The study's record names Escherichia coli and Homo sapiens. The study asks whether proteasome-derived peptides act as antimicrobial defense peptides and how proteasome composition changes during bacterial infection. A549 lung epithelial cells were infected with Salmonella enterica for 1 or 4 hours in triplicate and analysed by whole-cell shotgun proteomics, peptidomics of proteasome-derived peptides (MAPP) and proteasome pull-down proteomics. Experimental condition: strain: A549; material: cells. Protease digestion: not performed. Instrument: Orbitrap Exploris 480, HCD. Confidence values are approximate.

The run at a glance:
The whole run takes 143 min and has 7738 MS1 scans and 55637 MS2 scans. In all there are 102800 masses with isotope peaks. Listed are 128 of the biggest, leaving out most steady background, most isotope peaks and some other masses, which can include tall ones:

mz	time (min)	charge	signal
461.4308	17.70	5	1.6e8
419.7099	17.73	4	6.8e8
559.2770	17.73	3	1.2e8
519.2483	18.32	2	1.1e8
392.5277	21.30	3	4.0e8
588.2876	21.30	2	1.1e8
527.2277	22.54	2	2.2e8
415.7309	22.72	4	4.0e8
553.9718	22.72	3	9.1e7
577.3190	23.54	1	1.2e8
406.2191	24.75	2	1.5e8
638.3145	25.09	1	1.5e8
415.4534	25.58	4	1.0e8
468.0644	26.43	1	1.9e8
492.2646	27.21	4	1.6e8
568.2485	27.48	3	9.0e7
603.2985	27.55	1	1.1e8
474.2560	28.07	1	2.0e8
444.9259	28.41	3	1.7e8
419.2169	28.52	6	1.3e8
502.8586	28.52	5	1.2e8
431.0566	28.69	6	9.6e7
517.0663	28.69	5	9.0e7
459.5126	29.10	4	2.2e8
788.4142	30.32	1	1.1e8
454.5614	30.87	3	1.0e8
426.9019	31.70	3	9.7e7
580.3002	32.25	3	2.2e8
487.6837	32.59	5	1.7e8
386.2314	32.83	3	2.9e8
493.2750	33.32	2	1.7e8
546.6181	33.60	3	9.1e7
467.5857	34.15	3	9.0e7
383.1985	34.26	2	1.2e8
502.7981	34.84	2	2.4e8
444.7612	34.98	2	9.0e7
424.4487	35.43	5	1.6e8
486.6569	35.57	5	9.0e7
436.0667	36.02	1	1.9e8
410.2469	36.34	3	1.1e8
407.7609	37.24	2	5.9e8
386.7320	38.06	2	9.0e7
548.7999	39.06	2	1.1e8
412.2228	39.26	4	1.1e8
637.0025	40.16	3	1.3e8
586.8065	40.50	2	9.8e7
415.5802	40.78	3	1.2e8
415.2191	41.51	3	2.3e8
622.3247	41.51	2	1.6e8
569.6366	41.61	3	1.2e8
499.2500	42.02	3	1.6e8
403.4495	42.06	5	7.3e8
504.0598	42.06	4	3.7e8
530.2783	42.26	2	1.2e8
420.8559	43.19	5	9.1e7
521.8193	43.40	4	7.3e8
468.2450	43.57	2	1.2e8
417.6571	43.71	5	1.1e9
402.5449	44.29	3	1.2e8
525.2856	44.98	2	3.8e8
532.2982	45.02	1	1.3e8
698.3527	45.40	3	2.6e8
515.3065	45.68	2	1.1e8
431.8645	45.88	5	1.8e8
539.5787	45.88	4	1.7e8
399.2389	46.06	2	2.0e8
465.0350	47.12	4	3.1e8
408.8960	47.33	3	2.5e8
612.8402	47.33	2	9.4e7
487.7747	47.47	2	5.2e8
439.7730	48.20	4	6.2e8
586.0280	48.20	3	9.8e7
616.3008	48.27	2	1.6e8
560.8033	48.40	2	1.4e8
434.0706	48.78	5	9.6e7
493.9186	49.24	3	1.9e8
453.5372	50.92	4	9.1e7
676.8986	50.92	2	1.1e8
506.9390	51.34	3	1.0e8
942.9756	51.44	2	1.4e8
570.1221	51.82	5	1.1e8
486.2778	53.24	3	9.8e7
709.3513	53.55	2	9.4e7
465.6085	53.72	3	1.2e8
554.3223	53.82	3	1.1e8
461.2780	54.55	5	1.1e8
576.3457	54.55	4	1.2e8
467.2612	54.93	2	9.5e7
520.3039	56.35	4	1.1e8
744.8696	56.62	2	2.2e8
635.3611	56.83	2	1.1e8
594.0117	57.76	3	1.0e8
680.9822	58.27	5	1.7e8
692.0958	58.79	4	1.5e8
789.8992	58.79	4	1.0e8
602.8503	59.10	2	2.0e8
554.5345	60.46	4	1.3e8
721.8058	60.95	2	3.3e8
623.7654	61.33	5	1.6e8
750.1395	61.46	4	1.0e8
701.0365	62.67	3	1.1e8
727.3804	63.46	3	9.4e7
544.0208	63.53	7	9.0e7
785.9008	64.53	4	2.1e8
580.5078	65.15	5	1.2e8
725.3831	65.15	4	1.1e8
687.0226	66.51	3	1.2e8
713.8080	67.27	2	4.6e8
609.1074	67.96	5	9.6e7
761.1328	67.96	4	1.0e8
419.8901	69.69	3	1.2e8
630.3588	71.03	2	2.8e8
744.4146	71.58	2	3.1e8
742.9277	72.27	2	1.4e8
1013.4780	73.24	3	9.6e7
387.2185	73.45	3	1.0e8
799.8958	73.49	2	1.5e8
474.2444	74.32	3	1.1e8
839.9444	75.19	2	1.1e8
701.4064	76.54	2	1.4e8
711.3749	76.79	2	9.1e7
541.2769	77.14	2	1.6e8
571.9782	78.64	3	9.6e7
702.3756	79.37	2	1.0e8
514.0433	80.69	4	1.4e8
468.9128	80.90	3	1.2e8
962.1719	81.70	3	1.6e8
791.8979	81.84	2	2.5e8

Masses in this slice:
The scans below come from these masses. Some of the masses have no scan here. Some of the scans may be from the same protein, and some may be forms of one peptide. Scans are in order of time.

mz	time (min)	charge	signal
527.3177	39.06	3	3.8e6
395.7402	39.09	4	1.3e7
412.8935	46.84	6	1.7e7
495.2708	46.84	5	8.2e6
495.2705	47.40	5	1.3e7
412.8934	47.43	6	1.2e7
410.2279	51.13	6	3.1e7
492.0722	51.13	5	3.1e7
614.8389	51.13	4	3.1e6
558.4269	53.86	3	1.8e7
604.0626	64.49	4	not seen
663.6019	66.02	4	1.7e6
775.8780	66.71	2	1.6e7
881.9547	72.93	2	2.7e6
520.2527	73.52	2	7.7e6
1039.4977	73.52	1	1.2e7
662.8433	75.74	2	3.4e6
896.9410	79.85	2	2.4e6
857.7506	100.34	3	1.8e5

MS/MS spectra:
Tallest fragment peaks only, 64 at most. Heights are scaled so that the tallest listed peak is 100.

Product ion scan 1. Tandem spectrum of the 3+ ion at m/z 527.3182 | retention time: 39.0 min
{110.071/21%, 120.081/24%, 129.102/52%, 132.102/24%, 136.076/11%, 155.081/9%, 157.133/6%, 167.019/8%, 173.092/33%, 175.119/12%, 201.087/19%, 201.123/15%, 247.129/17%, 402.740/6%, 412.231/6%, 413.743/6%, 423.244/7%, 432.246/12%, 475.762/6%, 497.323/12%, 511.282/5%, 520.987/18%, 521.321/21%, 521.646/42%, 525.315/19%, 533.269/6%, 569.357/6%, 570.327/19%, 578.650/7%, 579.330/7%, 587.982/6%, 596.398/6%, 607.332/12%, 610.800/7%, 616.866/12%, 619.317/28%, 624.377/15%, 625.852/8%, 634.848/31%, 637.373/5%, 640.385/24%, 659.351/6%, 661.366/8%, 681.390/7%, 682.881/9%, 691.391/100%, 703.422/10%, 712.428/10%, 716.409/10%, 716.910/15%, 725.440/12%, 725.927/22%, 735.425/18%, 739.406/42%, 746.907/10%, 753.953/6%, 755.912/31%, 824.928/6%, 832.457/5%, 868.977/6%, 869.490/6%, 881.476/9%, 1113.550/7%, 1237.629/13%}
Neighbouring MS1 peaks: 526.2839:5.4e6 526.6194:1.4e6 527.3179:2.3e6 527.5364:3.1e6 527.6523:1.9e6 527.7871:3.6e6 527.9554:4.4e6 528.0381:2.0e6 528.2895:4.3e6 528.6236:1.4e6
Assignments: {"y1+ +R": 175.119, "y4+ +ETQ": 533.269, "y5+ +K": 661.366, "b12++": 703.422, "y10-NH3++": 640.385, "y12-NH3++": 725.440, "parent-H2O+++": 521.321, "parent-NH3+++": 521.646}
Peptide: [Acetyl]-AGLPRRIIKETQR, high, 90%
Source protein: Ubiquitin-conjugating enzyme E2 N (UBE2N, P61088)

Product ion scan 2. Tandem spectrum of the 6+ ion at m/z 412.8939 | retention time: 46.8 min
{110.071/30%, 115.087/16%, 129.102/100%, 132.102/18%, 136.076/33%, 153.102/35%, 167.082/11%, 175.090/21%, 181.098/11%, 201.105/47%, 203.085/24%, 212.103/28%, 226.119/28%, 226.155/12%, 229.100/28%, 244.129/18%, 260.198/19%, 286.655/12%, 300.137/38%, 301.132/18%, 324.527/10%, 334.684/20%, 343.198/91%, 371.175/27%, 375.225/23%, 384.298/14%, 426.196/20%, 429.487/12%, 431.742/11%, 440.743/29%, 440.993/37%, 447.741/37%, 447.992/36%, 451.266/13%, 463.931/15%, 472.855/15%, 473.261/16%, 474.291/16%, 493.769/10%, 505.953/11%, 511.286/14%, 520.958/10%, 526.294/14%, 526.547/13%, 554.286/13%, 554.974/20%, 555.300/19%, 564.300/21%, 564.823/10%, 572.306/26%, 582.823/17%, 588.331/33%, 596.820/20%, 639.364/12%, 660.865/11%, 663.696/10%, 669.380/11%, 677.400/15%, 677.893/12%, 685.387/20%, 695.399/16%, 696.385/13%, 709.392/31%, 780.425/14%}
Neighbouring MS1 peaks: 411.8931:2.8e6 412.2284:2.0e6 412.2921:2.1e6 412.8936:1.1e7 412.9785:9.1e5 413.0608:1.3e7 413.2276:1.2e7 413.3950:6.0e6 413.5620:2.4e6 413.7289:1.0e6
Assignments: {"y1+ +L": 132.102, "y2+ +K": 260.198, "y3+ +D": 375.225, "y4+ +V": 474.291, "y5+ +N": 588.331, "y6+ +P": 685.387, "y6++": 343.198, "b2+ +PM": 229.100, "b3+ +A": 300.137, "b4+ +A": 371.175, "y6-NH3++": 334.684, "b10-H2O++": 564.300, "a2+": 201.105, "internal PNVD": 426.196, "imm. H": 110.071, "imm. Y": 136.076}
Peptide: PMAAPKVRFM[Oxidation]TKIYHPNVDKL, very high, 99%
Source protein: Ubiquitin-conjugating enzyme E2 N (UBE2N, P61088) (or a close relative)

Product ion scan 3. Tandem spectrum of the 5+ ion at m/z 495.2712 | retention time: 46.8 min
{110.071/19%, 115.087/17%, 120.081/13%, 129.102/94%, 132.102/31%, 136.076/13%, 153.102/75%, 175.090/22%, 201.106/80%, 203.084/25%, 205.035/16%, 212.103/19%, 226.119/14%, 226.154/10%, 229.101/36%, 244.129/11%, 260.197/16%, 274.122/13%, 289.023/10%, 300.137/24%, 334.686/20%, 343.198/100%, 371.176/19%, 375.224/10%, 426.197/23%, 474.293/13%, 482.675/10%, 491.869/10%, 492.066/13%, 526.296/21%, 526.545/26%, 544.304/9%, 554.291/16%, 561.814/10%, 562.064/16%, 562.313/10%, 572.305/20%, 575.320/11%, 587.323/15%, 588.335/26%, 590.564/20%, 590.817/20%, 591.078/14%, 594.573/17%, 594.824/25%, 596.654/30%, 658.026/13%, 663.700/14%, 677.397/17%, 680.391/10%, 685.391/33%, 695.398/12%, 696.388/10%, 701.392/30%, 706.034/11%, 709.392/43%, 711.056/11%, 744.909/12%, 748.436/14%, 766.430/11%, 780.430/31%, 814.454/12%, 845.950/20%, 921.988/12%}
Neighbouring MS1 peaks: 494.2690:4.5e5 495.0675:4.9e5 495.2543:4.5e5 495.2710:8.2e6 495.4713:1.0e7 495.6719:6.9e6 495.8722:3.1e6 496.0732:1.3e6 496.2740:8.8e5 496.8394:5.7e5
The same neutral mass as scan 2, at another charge and at about the same time. The peaks in common include scan 2's b4+, y1+, y2+, y3+, y4+, y5+, y6+ and y6++.
Assignments: {"y1+ +L": 132.102, "y2+ +K": 260.197, "y3+ +D": 375.224, "y4+ +V": 474.293, "y5+ +N": 588.335, "y6+ +P": 685.391, "y6++": 343.198, "y17+++": 701.392, "b2+ +PM": 229.101, "b3+ +A": 300.137, "b4+ +A": 371.176, "b7+ +PKV": 695.398, "b15+++": 596.654, "y6-NH3++": 334.686, "a2+": 201.106, "parent-NH3^5": 491.869, "internal MAA": 274.122, "internal PNVD": 426.197, "internal PNVDK": 554.291, "imm. H": 110.071, "imm. F": 120.081, "imm. Y": 136.076, "parent-NH3^5 isotope": 492.066}
Peptide: PMAAPKVRFM[Oxidation]TKIYHPNVDKL, very high, 99%
Source protein: Ubiquitin-conjugating enzyme E2 N (UBE2N, P61088) (or a close relative)

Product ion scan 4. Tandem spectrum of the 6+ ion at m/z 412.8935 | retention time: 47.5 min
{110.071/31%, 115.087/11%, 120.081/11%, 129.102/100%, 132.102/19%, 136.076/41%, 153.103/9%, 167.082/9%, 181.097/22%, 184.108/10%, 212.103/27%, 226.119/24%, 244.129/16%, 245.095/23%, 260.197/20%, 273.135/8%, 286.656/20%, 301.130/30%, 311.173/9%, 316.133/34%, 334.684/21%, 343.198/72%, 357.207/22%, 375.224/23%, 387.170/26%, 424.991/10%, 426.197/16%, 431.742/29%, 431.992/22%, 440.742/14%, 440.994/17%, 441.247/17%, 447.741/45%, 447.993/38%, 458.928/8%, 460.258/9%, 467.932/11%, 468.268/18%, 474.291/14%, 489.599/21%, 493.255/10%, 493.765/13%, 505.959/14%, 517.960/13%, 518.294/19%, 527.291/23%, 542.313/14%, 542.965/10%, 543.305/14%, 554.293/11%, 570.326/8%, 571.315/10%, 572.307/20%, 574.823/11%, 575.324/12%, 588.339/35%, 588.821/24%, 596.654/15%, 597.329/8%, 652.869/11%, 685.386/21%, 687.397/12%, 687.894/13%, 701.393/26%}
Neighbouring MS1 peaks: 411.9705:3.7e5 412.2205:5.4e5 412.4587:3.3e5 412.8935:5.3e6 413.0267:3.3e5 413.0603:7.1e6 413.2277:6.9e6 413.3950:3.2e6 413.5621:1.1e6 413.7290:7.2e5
Same neutral mass as scan 3, at another charge. A modification may sit on another residue here, which would move the fragments between the two sites. The peaks in common include scan 3's b15+++, y1+, y2+, y3+, y4+, y5+, y6+ and y6++.
Assignments: {"y1+ +L": 132.102, "y2+ +K": 260.197, "y3+ +D": 375.224, "y4+ +V": 474.291, "y5+ +N": 588.339, "y6+ +P": 685.386, "y6++": 343.198, "y8++ +YH": 493.255, "b2+ +PM[Oxidation]": 245.095, "b3+ +A": 316.133, "b4+ +A": 387.170, "b15+++": 596.654, "y5-H2O+": 570.326, "y5-NH3+": 571.315, "y6-NH3++": 334.684, "b2-CH4SO+": 181.097, "internal PNV": 311.173, "internal PNVD": 426.197, "internal KIYH": 542.313, "internal PNVDK": 554.293, "imm. H": 110.071, "imm. F": 120.081, "imm. Y": 136.076}
Peptide: PM[Oxidation]AAPKVRFMTKIYHPNVDKL, very high, 99%
Source protein: Ubiquitin-conjugating enzyme E2 N (UBE2N, P61088) (or a close relative)

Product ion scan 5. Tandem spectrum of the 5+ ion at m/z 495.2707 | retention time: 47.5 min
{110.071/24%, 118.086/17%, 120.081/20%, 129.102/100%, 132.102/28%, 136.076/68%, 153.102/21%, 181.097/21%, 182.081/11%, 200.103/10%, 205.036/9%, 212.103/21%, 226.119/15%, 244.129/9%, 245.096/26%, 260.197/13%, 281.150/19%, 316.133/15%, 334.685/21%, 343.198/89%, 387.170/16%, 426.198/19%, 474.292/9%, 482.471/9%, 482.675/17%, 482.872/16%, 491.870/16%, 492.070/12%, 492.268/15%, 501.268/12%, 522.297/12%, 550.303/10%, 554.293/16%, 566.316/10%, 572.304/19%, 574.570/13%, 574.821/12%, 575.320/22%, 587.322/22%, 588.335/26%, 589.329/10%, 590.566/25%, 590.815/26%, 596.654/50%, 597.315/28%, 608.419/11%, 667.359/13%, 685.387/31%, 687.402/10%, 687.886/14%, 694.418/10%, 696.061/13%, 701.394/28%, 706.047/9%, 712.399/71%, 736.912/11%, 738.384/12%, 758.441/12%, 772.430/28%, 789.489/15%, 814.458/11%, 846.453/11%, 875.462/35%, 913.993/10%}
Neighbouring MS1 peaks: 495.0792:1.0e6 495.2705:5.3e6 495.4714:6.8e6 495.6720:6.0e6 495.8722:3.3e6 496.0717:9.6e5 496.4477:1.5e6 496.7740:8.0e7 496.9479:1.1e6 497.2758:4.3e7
Same neutral mass as scan 4, at another charge and at about the same time. The peaks in common include scan 4's b4+, b15+++, y1+, y2+, y4+, y5+, y6+ and y6++.
Assignments: {"y1+ +L": 132.102, "y2+ +K": 260.197, "y4+ +VD": 474.292, "y5+ +N": 588.335, "y6+ +P": 685.387, "y6++": 343.198, "y17+++": 696.061, "b2+ +PM[Oxidation]": 245.096, "b3+ +A": 316.133, "b4+ +A": 387.170, "b15+++": 596.654, "b19+++": 738.384, "y6-NH3++": 334.685, "b2-CH4SO+": 181.097, "parent-CH4SO^5": 482.471, "parent-NH3^5": 491.870, "internal PNVD": 426.198, "internal PNVDK": 554.293, "imm. H": 110.071, "imm. F": 120.081, "imm. Y": 136.076, "parent-CH4SO^5 isotope": 482.675, "parent-CH4SO^5 2nd isotope": 482.872, "parent-NH3^5 isotope": 492.070, "parent-NH3^5 2nd isotope": 492.268}
Peptide: PM[Oxidation]AAPKVRFMTKIYHPNVDKL, high, 90%
Source protein: Ubiquitin-conjugating enzyme E2 N (UBE2N, P61088) (or a close relative)

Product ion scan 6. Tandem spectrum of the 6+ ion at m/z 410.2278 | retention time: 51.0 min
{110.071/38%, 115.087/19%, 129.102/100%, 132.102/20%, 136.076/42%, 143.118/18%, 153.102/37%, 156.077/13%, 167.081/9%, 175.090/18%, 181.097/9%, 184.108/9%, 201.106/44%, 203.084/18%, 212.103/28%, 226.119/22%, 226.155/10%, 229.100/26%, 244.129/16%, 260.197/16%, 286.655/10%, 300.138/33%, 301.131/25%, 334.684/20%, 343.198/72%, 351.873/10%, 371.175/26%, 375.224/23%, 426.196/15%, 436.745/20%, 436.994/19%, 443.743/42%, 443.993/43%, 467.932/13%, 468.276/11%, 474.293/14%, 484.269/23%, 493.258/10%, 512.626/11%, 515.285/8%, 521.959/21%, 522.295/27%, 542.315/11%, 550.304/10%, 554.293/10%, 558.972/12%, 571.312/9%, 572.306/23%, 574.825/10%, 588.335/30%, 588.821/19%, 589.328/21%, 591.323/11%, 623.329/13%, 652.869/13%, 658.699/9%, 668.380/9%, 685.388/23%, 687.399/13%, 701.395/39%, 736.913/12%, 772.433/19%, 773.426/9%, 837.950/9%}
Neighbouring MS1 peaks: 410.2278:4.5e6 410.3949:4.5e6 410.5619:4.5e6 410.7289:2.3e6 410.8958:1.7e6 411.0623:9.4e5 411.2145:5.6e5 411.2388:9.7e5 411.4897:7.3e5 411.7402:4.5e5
Relative to scan 5, this peptide measures about 15.99 Da lighter. Recurring here: scan 5's y1+, y2+, y4+, y5+, y6+ and y6++. Moved by the same mass, divided by the ion's charge: that scan's b2+ to 229.100, b3+ to 300.138, b4+ to 371.175, b15+++ to 591.323.
Assignments: {"y1+ +L": 132.102, "y2+ +K": 260.197, "y3+ +D": 375.224, "y4+ +V": 474.293, "y5+ +N": 588.335, "y6+ +P": 685.388, "y6++": 343.198, "y8++ +YH": 493.258, "b2+ +PM": 229.100, "b3+ +A": 300.138, "b4+ +A": 371.175, "b15+++": 591.323, "y5-NH3+": 571.312, "y6-NH3++": 334.684, "a2+": 201.106, "internal PNVD": 426.196, "internal PNVDK": 554.293, "imm. H": 110.071, "imm. Y": 136.076}
Peptide: PMAAPKVRFMTKIYHPNVDKL, very high, 99%
Source protein: Ubiquitin-conjugating enzyme E2 N (UBE2N, P61088) (or a close relative)

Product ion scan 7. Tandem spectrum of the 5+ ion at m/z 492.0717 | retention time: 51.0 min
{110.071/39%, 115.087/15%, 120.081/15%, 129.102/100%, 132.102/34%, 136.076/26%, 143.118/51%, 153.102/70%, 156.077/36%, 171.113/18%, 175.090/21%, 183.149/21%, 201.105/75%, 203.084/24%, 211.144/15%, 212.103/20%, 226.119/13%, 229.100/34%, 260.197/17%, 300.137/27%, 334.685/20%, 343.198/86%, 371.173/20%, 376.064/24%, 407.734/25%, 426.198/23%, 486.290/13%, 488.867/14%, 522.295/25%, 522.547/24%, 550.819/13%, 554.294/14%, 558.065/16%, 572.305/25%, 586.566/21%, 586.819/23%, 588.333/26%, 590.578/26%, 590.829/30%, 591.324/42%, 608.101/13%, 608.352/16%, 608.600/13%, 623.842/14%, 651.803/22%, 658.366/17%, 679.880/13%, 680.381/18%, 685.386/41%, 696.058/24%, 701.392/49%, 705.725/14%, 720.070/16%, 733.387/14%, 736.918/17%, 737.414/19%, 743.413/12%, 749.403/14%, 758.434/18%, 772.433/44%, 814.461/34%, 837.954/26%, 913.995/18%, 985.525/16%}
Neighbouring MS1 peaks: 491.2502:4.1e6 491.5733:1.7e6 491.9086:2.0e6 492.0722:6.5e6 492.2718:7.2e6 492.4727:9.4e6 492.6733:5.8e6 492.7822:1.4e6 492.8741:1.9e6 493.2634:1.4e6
Same neutral mass as scan 6, at another charge and at about the same time. Shared peaks include that scan's b3+, b4+, b15+++, y1+, y2+, y5+, y6+ and y6++.
Assignments: {"y1+ +L": 132.102, "y2+ +K": 260.197, "y5+ +NVD": 588.333, "y6+ +P": 685.386, "y6++": 343.198, "y17+++": 696.058, "y19+++ +AA": 743.413, "b2+ +PM": 229.100, "b3+ +A": 300.137, "b4+ +A": 371.173, "b12++": 679.880, "b15+++ +IYH": 591.324, "y6-NH3++": 334.685, "a2+": 201.105, "internal PNVD": 426.198, "internal PNVDK": 554.294, "imm. H": 110.071, "imm. F": 120.081, "imm. Y": 136.076, "b12++ isotope": 680.381}
Peptide: PMAAPKVRFMTKIYHPNVDKL, high, 90%
Source protein: Ubiquitin-conjugating enzyme E2 N (UBE2N, P61088) (or a close relative)

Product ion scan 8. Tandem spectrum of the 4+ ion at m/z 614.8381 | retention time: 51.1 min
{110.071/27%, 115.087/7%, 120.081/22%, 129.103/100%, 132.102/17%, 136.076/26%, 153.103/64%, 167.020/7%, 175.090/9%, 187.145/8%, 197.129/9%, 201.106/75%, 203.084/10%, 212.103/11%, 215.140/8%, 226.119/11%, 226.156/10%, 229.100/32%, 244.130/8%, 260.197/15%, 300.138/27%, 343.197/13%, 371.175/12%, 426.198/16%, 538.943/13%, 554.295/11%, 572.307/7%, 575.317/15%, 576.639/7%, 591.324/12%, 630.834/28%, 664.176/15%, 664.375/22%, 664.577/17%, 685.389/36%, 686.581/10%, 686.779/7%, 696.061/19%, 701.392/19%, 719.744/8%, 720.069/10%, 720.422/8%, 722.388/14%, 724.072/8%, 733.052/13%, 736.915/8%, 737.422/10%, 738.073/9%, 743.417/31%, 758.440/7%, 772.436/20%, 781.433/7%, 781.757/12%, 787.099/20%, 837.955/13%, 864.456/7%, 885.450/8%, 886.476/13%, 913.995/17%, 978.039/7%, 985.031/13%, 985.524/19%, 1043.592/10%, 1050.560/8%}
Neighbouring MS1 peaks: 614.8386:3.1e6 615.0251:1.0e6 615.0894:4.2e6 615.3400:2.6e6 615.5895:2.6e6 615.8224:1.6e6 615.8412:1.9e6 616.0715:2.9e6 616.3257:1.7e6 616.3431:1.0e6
The same neutral mass as scan 6, at another charge and at about the same time. Shared peaks include scan 6's b2+, b3+, b4+, b15+++, y1+, y2+, y6+ and y6++.
Assignments: {"y1+ +L": 132.102, "y2+ +K": 260.197, "y6+": 685.389, "y6++": 343.197, "y11++": 664.375, "y17++": 1043.592, "y17+++": 696.061, "y18+++ +A": 719.744, "y19+++ +A": 743.417, "y20+++ +M": 787.099, "b2+ +PM": 229.100, "b3+ +A": 300.138, "b4+ +A": 371.175, "b15++": 886.476, "b15+++": 591.324, "b19+++": 733.052, "a2+": 201.106, "internal MA-CO": 175.090, "internal MA": 203.084, "internal PN": 212.103, "internal PK": 226.156, "internal DK": 244.130, "internal PNVD": 426.198, "internal PNVDK": 554.295, "imm. H": 110.071, "imm. F": 120.081, "imm. Y": 136.076}
Peptide: PMAAPKVRFMTKIYHPNVDKL, high, 90%
Source protein: Ubiquitin-conjugating enzyme E2 N (UBE2N, P61088) (or a close relative)

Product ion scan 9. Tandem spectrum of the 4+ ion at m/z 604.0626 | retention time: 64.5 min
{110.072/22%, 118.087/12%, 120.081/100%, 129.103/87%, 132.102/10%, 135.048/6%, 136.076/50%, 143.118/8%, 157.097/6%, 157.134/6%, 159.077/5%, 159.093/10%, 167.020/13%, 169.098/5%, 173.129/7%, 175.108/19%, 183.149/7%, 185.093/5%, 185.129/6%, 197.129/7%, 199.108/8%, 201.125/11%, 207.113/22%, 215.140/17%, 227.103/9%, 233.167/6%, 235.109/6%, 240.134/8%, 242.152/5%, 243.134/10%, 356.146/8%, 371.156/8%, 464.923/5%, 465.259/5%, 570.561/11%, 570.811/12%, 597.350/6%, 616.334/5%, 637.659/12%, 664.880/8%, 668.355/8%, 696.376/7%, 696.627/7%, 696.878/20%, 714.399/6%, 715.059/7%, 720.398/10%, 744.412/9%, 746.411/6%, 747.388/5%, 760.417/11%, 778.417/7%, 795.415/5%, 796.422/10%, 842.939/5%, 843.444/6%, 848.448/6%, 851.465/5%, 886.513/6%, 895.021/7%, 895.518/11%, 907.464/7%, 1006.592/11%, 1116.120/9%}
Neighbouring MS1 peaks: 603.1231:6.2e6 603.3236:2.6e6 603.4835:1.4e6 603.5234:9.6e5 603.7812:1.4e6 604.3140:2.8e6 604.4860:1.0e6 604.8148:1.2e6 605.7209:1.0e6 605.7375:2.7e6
Assignments: {"y8+": 1006.592, "y12++": 696.878, "y12+++": 464.923, "y13++ +Y": 778.417, "y14++ +E": 842.939, "y15++ +E": 907.464, "y16+++ +P": 637.659, "b2+ +EL": 243.134, "y1-H2O+": 129.103, "y12-CH4SO++": 664.880, "y13-CH4SO++": 746.411, "a2+": 215.140, "internal AAP": 240.134, "internal PEE": 356.146, "imm. F": 120.081, "imm. Y": 136.076, "y12+++ isotope": 465.259, "y14++ isotope": 843.444}
Peptide: ELFLPEEYPM[Oxidation]AAPKVRFMTK, moderate, 80%; or ELFLPEEYPMAAPKVRFM[Oxidation]TK, very low, 10%
Source protein: Ubiquitin-conjugating enzyme E2 N (UBE2N, P61088)

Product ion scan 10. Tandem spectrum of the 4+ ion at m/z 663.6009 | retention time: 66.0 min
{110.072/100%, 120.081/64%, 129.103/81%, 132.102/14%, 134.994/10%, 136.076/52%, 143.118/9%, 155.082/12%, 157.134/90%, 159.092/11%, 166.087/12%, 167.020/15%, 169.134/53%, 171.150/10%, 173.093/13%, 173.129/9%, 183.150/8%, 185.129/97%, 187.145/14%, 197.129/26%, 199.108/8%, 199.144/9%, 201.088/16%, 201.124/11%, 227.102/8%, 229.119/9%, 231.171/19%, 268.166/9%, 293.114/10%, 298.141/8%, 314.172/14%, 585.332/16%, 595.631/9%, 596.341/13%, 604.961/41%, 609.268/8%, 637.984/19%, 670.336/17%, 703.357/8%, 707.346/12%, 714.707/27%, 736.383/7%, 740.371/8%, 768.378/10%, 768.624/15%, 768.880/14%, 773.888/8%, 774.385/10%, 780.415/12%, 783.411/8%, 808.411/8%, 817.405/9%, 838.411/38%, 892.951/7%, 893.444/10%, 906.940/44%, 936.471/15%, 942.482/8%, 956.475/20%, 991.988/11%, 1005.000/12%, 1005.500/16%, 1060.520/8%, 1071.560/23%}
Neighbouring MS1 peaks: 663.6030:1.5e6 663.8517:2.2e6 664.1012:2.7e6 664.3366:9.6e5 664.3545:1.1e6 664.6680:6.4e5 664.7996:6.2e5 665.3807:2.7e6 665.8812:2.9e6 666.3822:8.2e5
Assignments: {"y1+ +I": 132.102, "y2+ +V": 231.171, "y13++": 773.888, "y14++ +E": 838.411, "y19++": 1071.560, "y19+++": 714.707, "b2+ +LA": 185.129, "b3+ +E": 314.172, "a2+": 157.134, "internal PG": 155.082, "internal PV-CO": 169.134, "internal VV-CO": 171.150, "internal AE-CO": 173.093, "internal PV": 197.129, "internal EP-CO": 199.108, "internal VV": 199.144, "internal AE": 201.088, "internal EP": 227.102, "internal PGI": 268.166, "internal AEP": 298.141, "internal PGIKAE": 596.341, "imm. H": 110.072, "imm. F": 120.081, "imm. Y": 136.076, "y13++ isotope": 774.385}
Peptide: LAEPVPGIKAEPDESNARYFHVVI, high, 90%
Source protein: Ubiquitin-conjugating enzyme E2 N (UBE2N, P61088) (or a close relative)

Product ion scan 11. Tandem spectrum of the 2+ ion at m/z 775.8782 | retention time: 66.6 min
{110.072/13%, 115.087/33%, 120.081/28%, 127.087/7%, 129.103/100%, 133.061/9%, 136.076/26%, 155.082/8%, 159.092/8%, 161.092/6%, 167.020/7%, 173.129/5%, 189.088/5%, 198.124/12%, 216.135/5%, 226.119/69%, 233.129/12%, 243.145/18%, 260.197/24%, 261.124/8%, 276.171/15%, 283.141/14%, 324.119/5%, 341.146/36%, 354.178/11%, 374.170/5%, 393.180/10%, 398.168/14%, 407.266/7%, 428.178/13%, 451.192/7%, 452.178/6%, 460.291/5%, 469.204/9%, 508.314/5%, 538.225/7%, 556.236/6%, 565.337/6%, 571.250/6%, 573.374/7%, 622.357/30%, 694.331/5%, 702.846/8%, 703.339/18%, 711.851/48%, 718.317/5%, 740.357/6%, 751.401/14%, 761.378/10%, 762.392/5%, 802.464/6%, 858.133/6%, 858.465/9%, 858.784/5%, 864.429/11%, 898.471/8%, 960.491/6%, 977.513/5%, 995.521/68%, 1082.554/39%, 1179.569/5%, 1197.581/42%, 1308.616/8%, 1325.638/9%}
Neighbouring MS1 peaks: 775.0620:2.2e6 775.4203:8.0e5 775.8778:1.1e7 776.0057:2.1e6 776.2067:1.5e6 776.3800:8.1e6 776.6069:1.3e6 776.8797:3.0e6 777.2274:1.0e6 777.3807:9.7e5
Assignments: {"y2+ +KL": 260.197, "y3+ +F": 407.266, "y4+ +T": 508.314, "y5+ +G": 565.337, "y6+ +G": 622.357, "y7+ +E": 751.401, "y8+ +F": 898.471, "y9+ +P": 995.521, "y10+ +S": 1082.554, "y11+ +D": 1197.581, "y12+ +Q": 1325.638, "y13++ +P": 711.851, "y14++ +G": 740.357, "b3+ +AGP": 226.119, "b4+ +Q": 354.178, "b5+ +D": 469.204, "b6+ +S": 556.236, "y9-H2O+": 977.513, "y11-H2O+": 1179.569, "y12-NH3+": 1308.616, "y13-H2O++": 702.846, "y13-NH3++": 703.339, "b5-H2O+": 451.192, "b5-NH3+": 452.178, "b6-H2O+": 538.225, "a3+": 198.124, "internal GP-CO": 127.087, "internal GP": 155.082, "internal FK": 276.171, "internal GPQ": 283.141, "internal PQD": 341.146, "internal PFE": 374.170, "internal GPQD": 398.168, "internal PQDS": 428.178, "imm. F": 120.081}
Peptide: AGPQDSPFEGGTFKL, very high, 99%
Source protein: Ubiquitin-conjugating enzyme E2 N (UBE2N, P61088)

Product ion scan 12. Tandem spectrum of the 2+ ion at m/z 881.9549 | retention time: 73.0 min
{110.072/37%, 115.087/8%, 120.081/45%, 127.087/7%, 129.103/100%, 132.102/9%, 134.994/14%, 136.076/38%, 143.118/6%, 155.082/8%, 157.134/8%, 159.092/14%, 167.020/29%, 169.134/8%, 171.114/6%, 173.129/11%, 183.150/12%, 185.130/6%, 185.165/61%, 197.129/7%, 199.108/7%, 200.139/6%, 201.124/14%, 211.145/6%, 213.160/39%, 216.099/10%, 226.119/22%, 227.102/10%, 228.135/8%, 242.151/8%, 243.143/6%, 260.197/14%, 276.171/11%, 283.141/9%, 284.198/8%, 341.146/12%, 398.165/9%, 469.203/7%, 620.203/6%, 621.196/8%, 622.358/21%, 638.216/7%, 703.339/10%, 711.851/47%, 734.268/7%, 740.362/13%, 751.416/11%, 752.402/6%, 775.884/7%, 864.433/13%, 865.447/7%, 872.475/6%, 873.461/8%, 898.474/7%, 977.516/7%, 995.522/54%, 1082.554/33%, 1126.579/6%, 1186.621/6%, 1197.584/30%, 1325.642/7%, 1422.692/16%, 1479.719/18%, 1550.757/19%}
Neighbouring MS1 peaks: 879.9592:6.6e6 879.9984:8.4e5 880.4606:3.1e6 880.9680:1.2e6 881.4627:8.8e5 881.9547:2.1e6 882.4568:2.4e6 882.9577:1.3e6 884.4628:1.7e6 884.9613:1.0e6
Relative to scan 11, this peptide measures about 212.15 Da heavier. Shared peaks include scan 11's y6+, y8+, y9+, y10+, y11+, y12+, y13++ and y14++.
Assignments: {"y1+ +L": 132.102, "y2+ +K": 260.197, "y6+": 622.358, "y8+ +FE": 898.474, "y9+ +P": 995.522, "y10+ +S": 1082.554, "y11+ +D": 1197.584, "y12+ +Q": 1325.642, "y13+ +P": 1422.692, "y13++": 711.851, "y14+ +G": 1479.719, "y14++": 740.362, "y15+ +A": 1550.757, "y15++": 775.884, "b2+ +VI": 213.160, "b3+ +A": 284.198, "b9+": 865.447, "y9-H2O+": 977.516, "y13-NH3++": 703.339, "a2+": 185.165, "internal GP-CO": 127.087, "internal GP": 155.082, "internal IA-CO": 157.134, "internal IA": 185.130, "internal GGT": 216.099, "internal PQ": 226.119, "internal IAG": 242.151, "internal FK": 276.171, "internal GPQ": 283.141, "internal PQD": 341.146, "internal GPQD": 398.165, "imm. F": 120.081}
Peptide: VIAGPQDSPFEGGTFKL, very high, 99%
Source protein: Ubiquitin-conjugating enzyme E2 N (UBE2N, P61088)

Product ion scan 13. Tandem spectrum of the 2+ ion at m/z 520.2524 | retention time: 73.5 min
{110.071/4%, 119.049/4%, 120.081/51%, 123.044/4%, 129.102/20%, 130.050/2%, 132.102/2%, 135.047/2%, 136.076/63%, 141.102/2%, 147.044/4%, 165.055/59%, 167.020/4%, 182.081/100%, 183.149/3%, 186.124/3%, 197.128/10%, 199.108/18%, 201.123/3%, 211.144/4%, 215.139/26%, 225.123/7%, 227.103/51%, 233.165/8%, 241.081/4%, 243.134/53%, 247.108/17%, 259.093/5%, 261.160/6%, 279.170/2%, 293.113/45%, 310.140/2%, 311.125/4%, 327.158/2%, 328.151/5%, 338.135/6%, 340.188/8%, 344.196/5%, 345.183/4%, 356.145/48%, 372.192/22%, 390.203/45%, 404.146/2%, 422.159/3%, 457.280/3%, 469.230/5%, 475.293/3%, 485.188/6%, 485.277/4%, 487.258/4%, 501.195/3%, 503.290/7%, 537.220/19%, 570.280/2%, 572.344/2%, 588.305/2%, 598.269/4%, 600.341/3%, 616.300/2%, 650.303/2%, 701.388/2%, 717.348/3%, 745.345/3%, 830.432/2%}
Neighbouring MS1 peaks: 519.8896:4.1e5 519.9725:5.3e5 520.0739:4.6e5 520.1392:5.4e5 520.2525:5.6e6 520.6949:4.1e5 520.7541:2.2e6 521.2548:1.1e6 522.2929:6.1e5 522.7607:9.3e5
Assignments: {"y1+ +Y": 182.081, "y2+ +E": 311.125, "y4+ +PE": 537.220, "y5+ +L": 650.303, "b2+ +EL": 243.134, "b3+ +F": 390.203, "b4+ +L": 503.290, "b5+ +P": 600.341, "y2-H2O+": 293.113, "y3-H2O+": 422.159, "b2-H2O+": 225.123, "b3-H2O+": 372.192, "b4-H2O+": 485.277, "a2+": 215.139, "a4+": 475.293, "a5+": 572.344, "internal LP-CO": 183.149, "internal PE-CO": 199.108, "internal LP": 211.144, "internal PE": 227.103, "internal LF-CO": 233.165, "internal EE-H2O": 241.081, "internal EE": 259.093, "internal LF": 261.160, "internal PEE-H2O": 338.135, "internal LPE": 340.188, "internal PEE": 356.145, "internal LPEE": 469.230, "internal FLPE": 487.258, "imm. F": 120.081, "imm. Y": 136.076}
Peptide: ELFLPEEY, very high, 99%
Source protein: Ubiquitin-conjugating enzyme E2 N (UBE2N, P61088)

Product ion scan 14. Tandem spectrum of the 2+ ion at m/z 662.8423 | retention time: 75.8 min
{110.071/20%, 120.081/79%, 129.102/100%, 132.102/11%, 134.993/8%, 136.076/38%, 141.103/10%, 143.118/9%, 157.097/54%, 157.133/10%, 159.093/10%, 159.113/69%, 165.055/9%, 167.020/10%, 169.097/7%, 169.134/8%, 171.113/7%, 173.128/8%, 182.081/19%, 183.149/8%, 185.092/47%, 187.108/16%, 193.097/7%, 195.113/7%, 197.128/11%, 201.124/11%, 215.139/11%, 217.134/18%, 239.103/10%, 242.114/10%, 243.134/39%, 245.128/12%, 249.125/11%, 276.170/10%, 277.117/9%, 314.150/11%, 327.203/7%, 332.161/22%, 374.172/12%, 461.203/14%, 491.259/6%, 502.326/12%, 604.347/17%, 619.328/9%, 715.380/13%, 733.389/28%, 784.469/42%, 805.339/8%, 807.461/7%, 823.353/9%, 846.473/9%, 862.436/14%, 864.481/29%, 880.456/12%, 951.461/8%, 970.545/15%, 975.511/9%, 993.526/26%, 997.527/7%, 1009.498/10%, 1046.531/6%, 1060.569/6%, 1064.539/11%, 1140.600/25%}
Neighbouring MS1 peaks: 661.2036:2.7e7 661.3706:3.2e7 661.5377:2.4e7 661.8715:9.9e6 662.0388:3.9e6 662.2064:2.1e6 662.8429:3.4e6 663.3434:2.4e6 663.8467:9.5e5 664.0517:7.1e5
Assignments: {"y1+ +L": 132.102, "y4+ +KLE": 502.326, "y7+ +GTF": 807.461, "y8+ +G": 864.481, "y9+ +E": 993.526, "y10+ +F": 1140.600, "y11++ +P": 619.328, "b2+ +SP": 185.092, "b3+ +F": 332.161, "b4+ +E": 461.203, "b8+": 823.353, "b9+ +K": 951.461, "b10+ +L": 1064.539, "y2-H2O+": 243.134, "y8-H2O+": 846.473, "y9-H2O+": 975.511, "b3-H2O+": 314.150, "b10-H2O+": 1046.531, "a2+": 157.097, "internal PFE": 374.172, "imm. F": 120.081}
Peptide: SPFEGGTFKLEL, very high, 99%
Source protein: Ubiquitin-conjugating enzyme E2 N (UBE2N, P61088)

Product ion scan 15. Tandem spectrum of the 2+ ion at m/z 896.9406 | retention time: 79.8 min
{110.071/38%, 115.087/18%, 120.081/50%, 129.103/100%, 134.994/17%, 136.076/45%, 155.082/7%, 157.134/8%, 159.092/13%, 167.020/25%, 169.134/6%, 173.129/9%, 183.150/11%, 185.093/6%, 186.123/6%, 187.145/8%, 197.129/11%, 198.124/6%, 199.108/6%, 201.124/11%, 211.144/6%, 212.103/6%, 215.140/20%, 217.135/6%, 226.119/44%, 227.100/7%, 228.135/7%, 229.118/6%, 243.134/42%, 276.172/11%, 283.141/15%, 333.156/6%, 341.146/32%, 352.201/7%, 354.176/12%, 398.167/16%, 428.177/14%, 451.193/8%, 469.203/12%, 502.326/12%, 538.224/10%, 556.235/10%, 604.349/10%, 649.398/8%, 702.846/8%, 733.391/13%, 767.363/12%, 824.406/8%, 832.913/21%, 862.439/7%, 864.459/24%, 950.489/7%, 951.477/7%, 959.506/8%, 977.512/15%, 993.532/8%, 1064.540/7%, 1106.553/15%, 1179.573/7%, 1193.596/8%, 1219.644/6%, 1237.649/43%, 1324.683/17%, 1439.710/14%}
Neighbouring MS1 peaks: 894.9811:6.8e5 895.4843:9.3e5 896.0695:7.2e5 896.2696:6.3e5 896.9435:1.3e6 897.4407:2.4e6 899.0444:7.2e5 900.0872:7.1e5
Relative to scan 11, the neutral mass is about 242.12 Da heavier. Shared peaks include scan 11's b3+, b4+, b5+ and b6+. Moved by the same mass: scan 11's y2+ to 502.326 (y4+ here), y3+ to 649.398 (y5+ here), y7+ to 993.532 (y9+ here), y9+ to 1237.649 (y11+ here), y10+ to 1324.683 (y12+ here).
Assignments: {"y4+": 502.326, "y5+ +F": 649.398, "y9+": 993.532, "y11+ +PF": 1237.649, "y12+ +S": 1324.683, "y13+ +D": 1439.710, "y15++ +PQ": 832.913, "b3+ +AGP": 226.119, "b4+ +Q": 354.176, "b5+ +D": 469.203, "b6+ +S": 556.235, "y2-H2O+": 243.134, "y11-H2O+": 1219.644, "y15-NH3++": 824.406, "b5-H2O+": 451.193, "b6-H2O+": 538.224, "a3+": 198.124, "internal GPQ": 283.141, "internal PQD": 341.146, "internal GPQD": 398.167, "internal PQDS": 428.177, "imm. F": 120.081}
Peptide: AGPQDSPFEGGTFKLEL, very high, 99%
Source protein: Ubiquitin-conjugating enzyme E2 N (UBE2N, P61088)

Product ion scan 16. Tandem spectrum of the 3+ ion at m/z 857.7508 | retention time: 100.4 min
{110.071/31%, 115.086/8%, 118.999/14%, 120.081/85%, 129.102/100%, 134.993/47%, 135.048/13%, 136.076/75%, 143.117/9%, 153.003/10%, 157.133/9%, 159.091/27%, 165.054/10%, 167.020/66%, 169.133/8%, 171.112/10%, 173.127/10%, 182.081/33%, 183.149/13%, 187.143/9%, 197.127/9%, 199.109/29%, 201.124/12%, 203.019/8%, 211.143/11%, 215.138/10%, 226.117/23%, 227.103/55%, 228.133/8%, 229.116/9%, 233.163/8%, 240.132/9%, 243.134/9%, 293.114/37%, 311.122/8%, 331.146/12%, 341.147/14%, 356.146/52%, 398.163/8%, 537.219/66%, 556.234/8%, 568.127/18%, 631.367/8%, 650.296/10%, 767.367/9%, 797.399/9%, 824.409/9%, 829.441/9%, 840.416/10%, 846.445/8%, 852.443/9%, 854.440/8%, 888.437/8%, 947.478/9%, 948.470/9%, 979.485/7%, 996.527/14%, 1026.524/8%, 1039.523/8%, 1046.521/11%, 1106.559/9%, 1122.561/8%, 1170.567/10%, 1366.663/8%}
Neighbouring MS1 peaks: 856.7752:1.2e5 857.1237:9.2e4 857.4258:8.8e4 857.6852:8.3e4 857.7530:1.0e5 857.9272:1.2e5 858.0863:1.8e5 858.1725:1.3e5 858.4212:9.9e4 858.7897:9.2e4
Relative to scan 13, the neutral mass is about 1531.74 Da heavier. The peaks in common include scan 13's y1+, y2+, y4+ and y5+.
Assignments: {"y1+ +Y": 182.081, "y2+ +E": 311.122, "y4+ +PE": 537.219, "y5+ +L": 650.296, "b3+ +AGP": 226.117, "b6+ +QDS": 556.234, "y2-H2O+": 293.114, "b21-NH3++": 1122.561, "internal PQD": 341.147, "internal PEE": 356.146, "internal GPQD": 398.163, "imm. F": 120.081, "imm. Y": 136.076}
Peptide: AGPQDSPFEGGTFKLELFLPEEY, high, 90%
Source protein: Ubiquitin-conjugating enzyme E2 N (UBE2N, P61088)

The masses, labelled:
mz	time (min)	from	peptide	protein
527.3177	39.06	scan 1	[Acetyl]-AGLPRRIIKETQR	UBE2N
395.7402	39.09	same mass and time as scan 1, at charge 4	[Acetyl]-AGLPRRIIKETQR	UBE2N
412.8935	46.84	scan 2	PMAAPKVRFM[Oxidation]TKIYHPNVDKL	UBE2N (or a close relative)
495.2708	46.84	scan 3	PMAAPKVRFM[Oxidation]TKIYHPNVDKL	UBE2N (or a close relative)
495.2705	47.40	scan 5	PM[Oxidation]AAPKVRFMTKIYHPNVDKL	UBE2N (or a close relative)
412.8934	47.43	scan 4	PM[Oxidation]AAPKVRFMTKIYHPNVDKL	UBE2N (or a close relative)
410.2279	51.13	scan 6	PMAAPKVRFMTKIYHPNVDKL	UBE2N (or a close relative)
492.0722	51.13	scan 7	PMAAPKVRFMTKIYHPNVDKL	UBE2N (or a close relative)
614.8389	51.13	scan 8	PMAAPKVRFMTKIYHPNVDKL	UBE2N (or a close relative)
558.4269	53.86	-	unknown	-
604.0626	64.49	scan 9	ELFLPEEYPM[Oxidation]AAPKVRFMTK (site uncertain)	UBE2N
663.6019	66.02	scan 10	LAEPVPGIKAEPDESNARYFHVVI	UBE2N (or a close relative)
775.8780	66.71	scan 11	AGPQDSPFEGGTFKL	UBE2N
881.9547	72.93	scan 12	VIAGPQDSPFEGGTFKL	UBE2N
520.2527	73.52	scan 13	ELFLPEEY	UBE2N
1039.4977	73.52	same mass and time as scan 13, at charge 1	ELFLPEEY	UBE2N
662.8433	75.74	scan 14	SPFEGGTFKLEL	UBE2N
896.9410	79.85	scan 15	AGPQDSPFEGGTFKLEL	UBE2N
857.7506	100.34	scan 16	AGPQDSPFEGGTFKLELFLPEEY	UBE2N

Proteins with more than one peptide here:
- Scans 1, 2, 3, 4, 5, 6, 7, 8, 9, 10, 11, 12, 13, 14, 15 and 16: 10 peptides of Ubiquitin-conjugating enzyme E2 N (UBE2N, P61088). These scans cover residues 2-14 and 16-83 of its 152 residues. 2 of the peptides could also come from a close relative.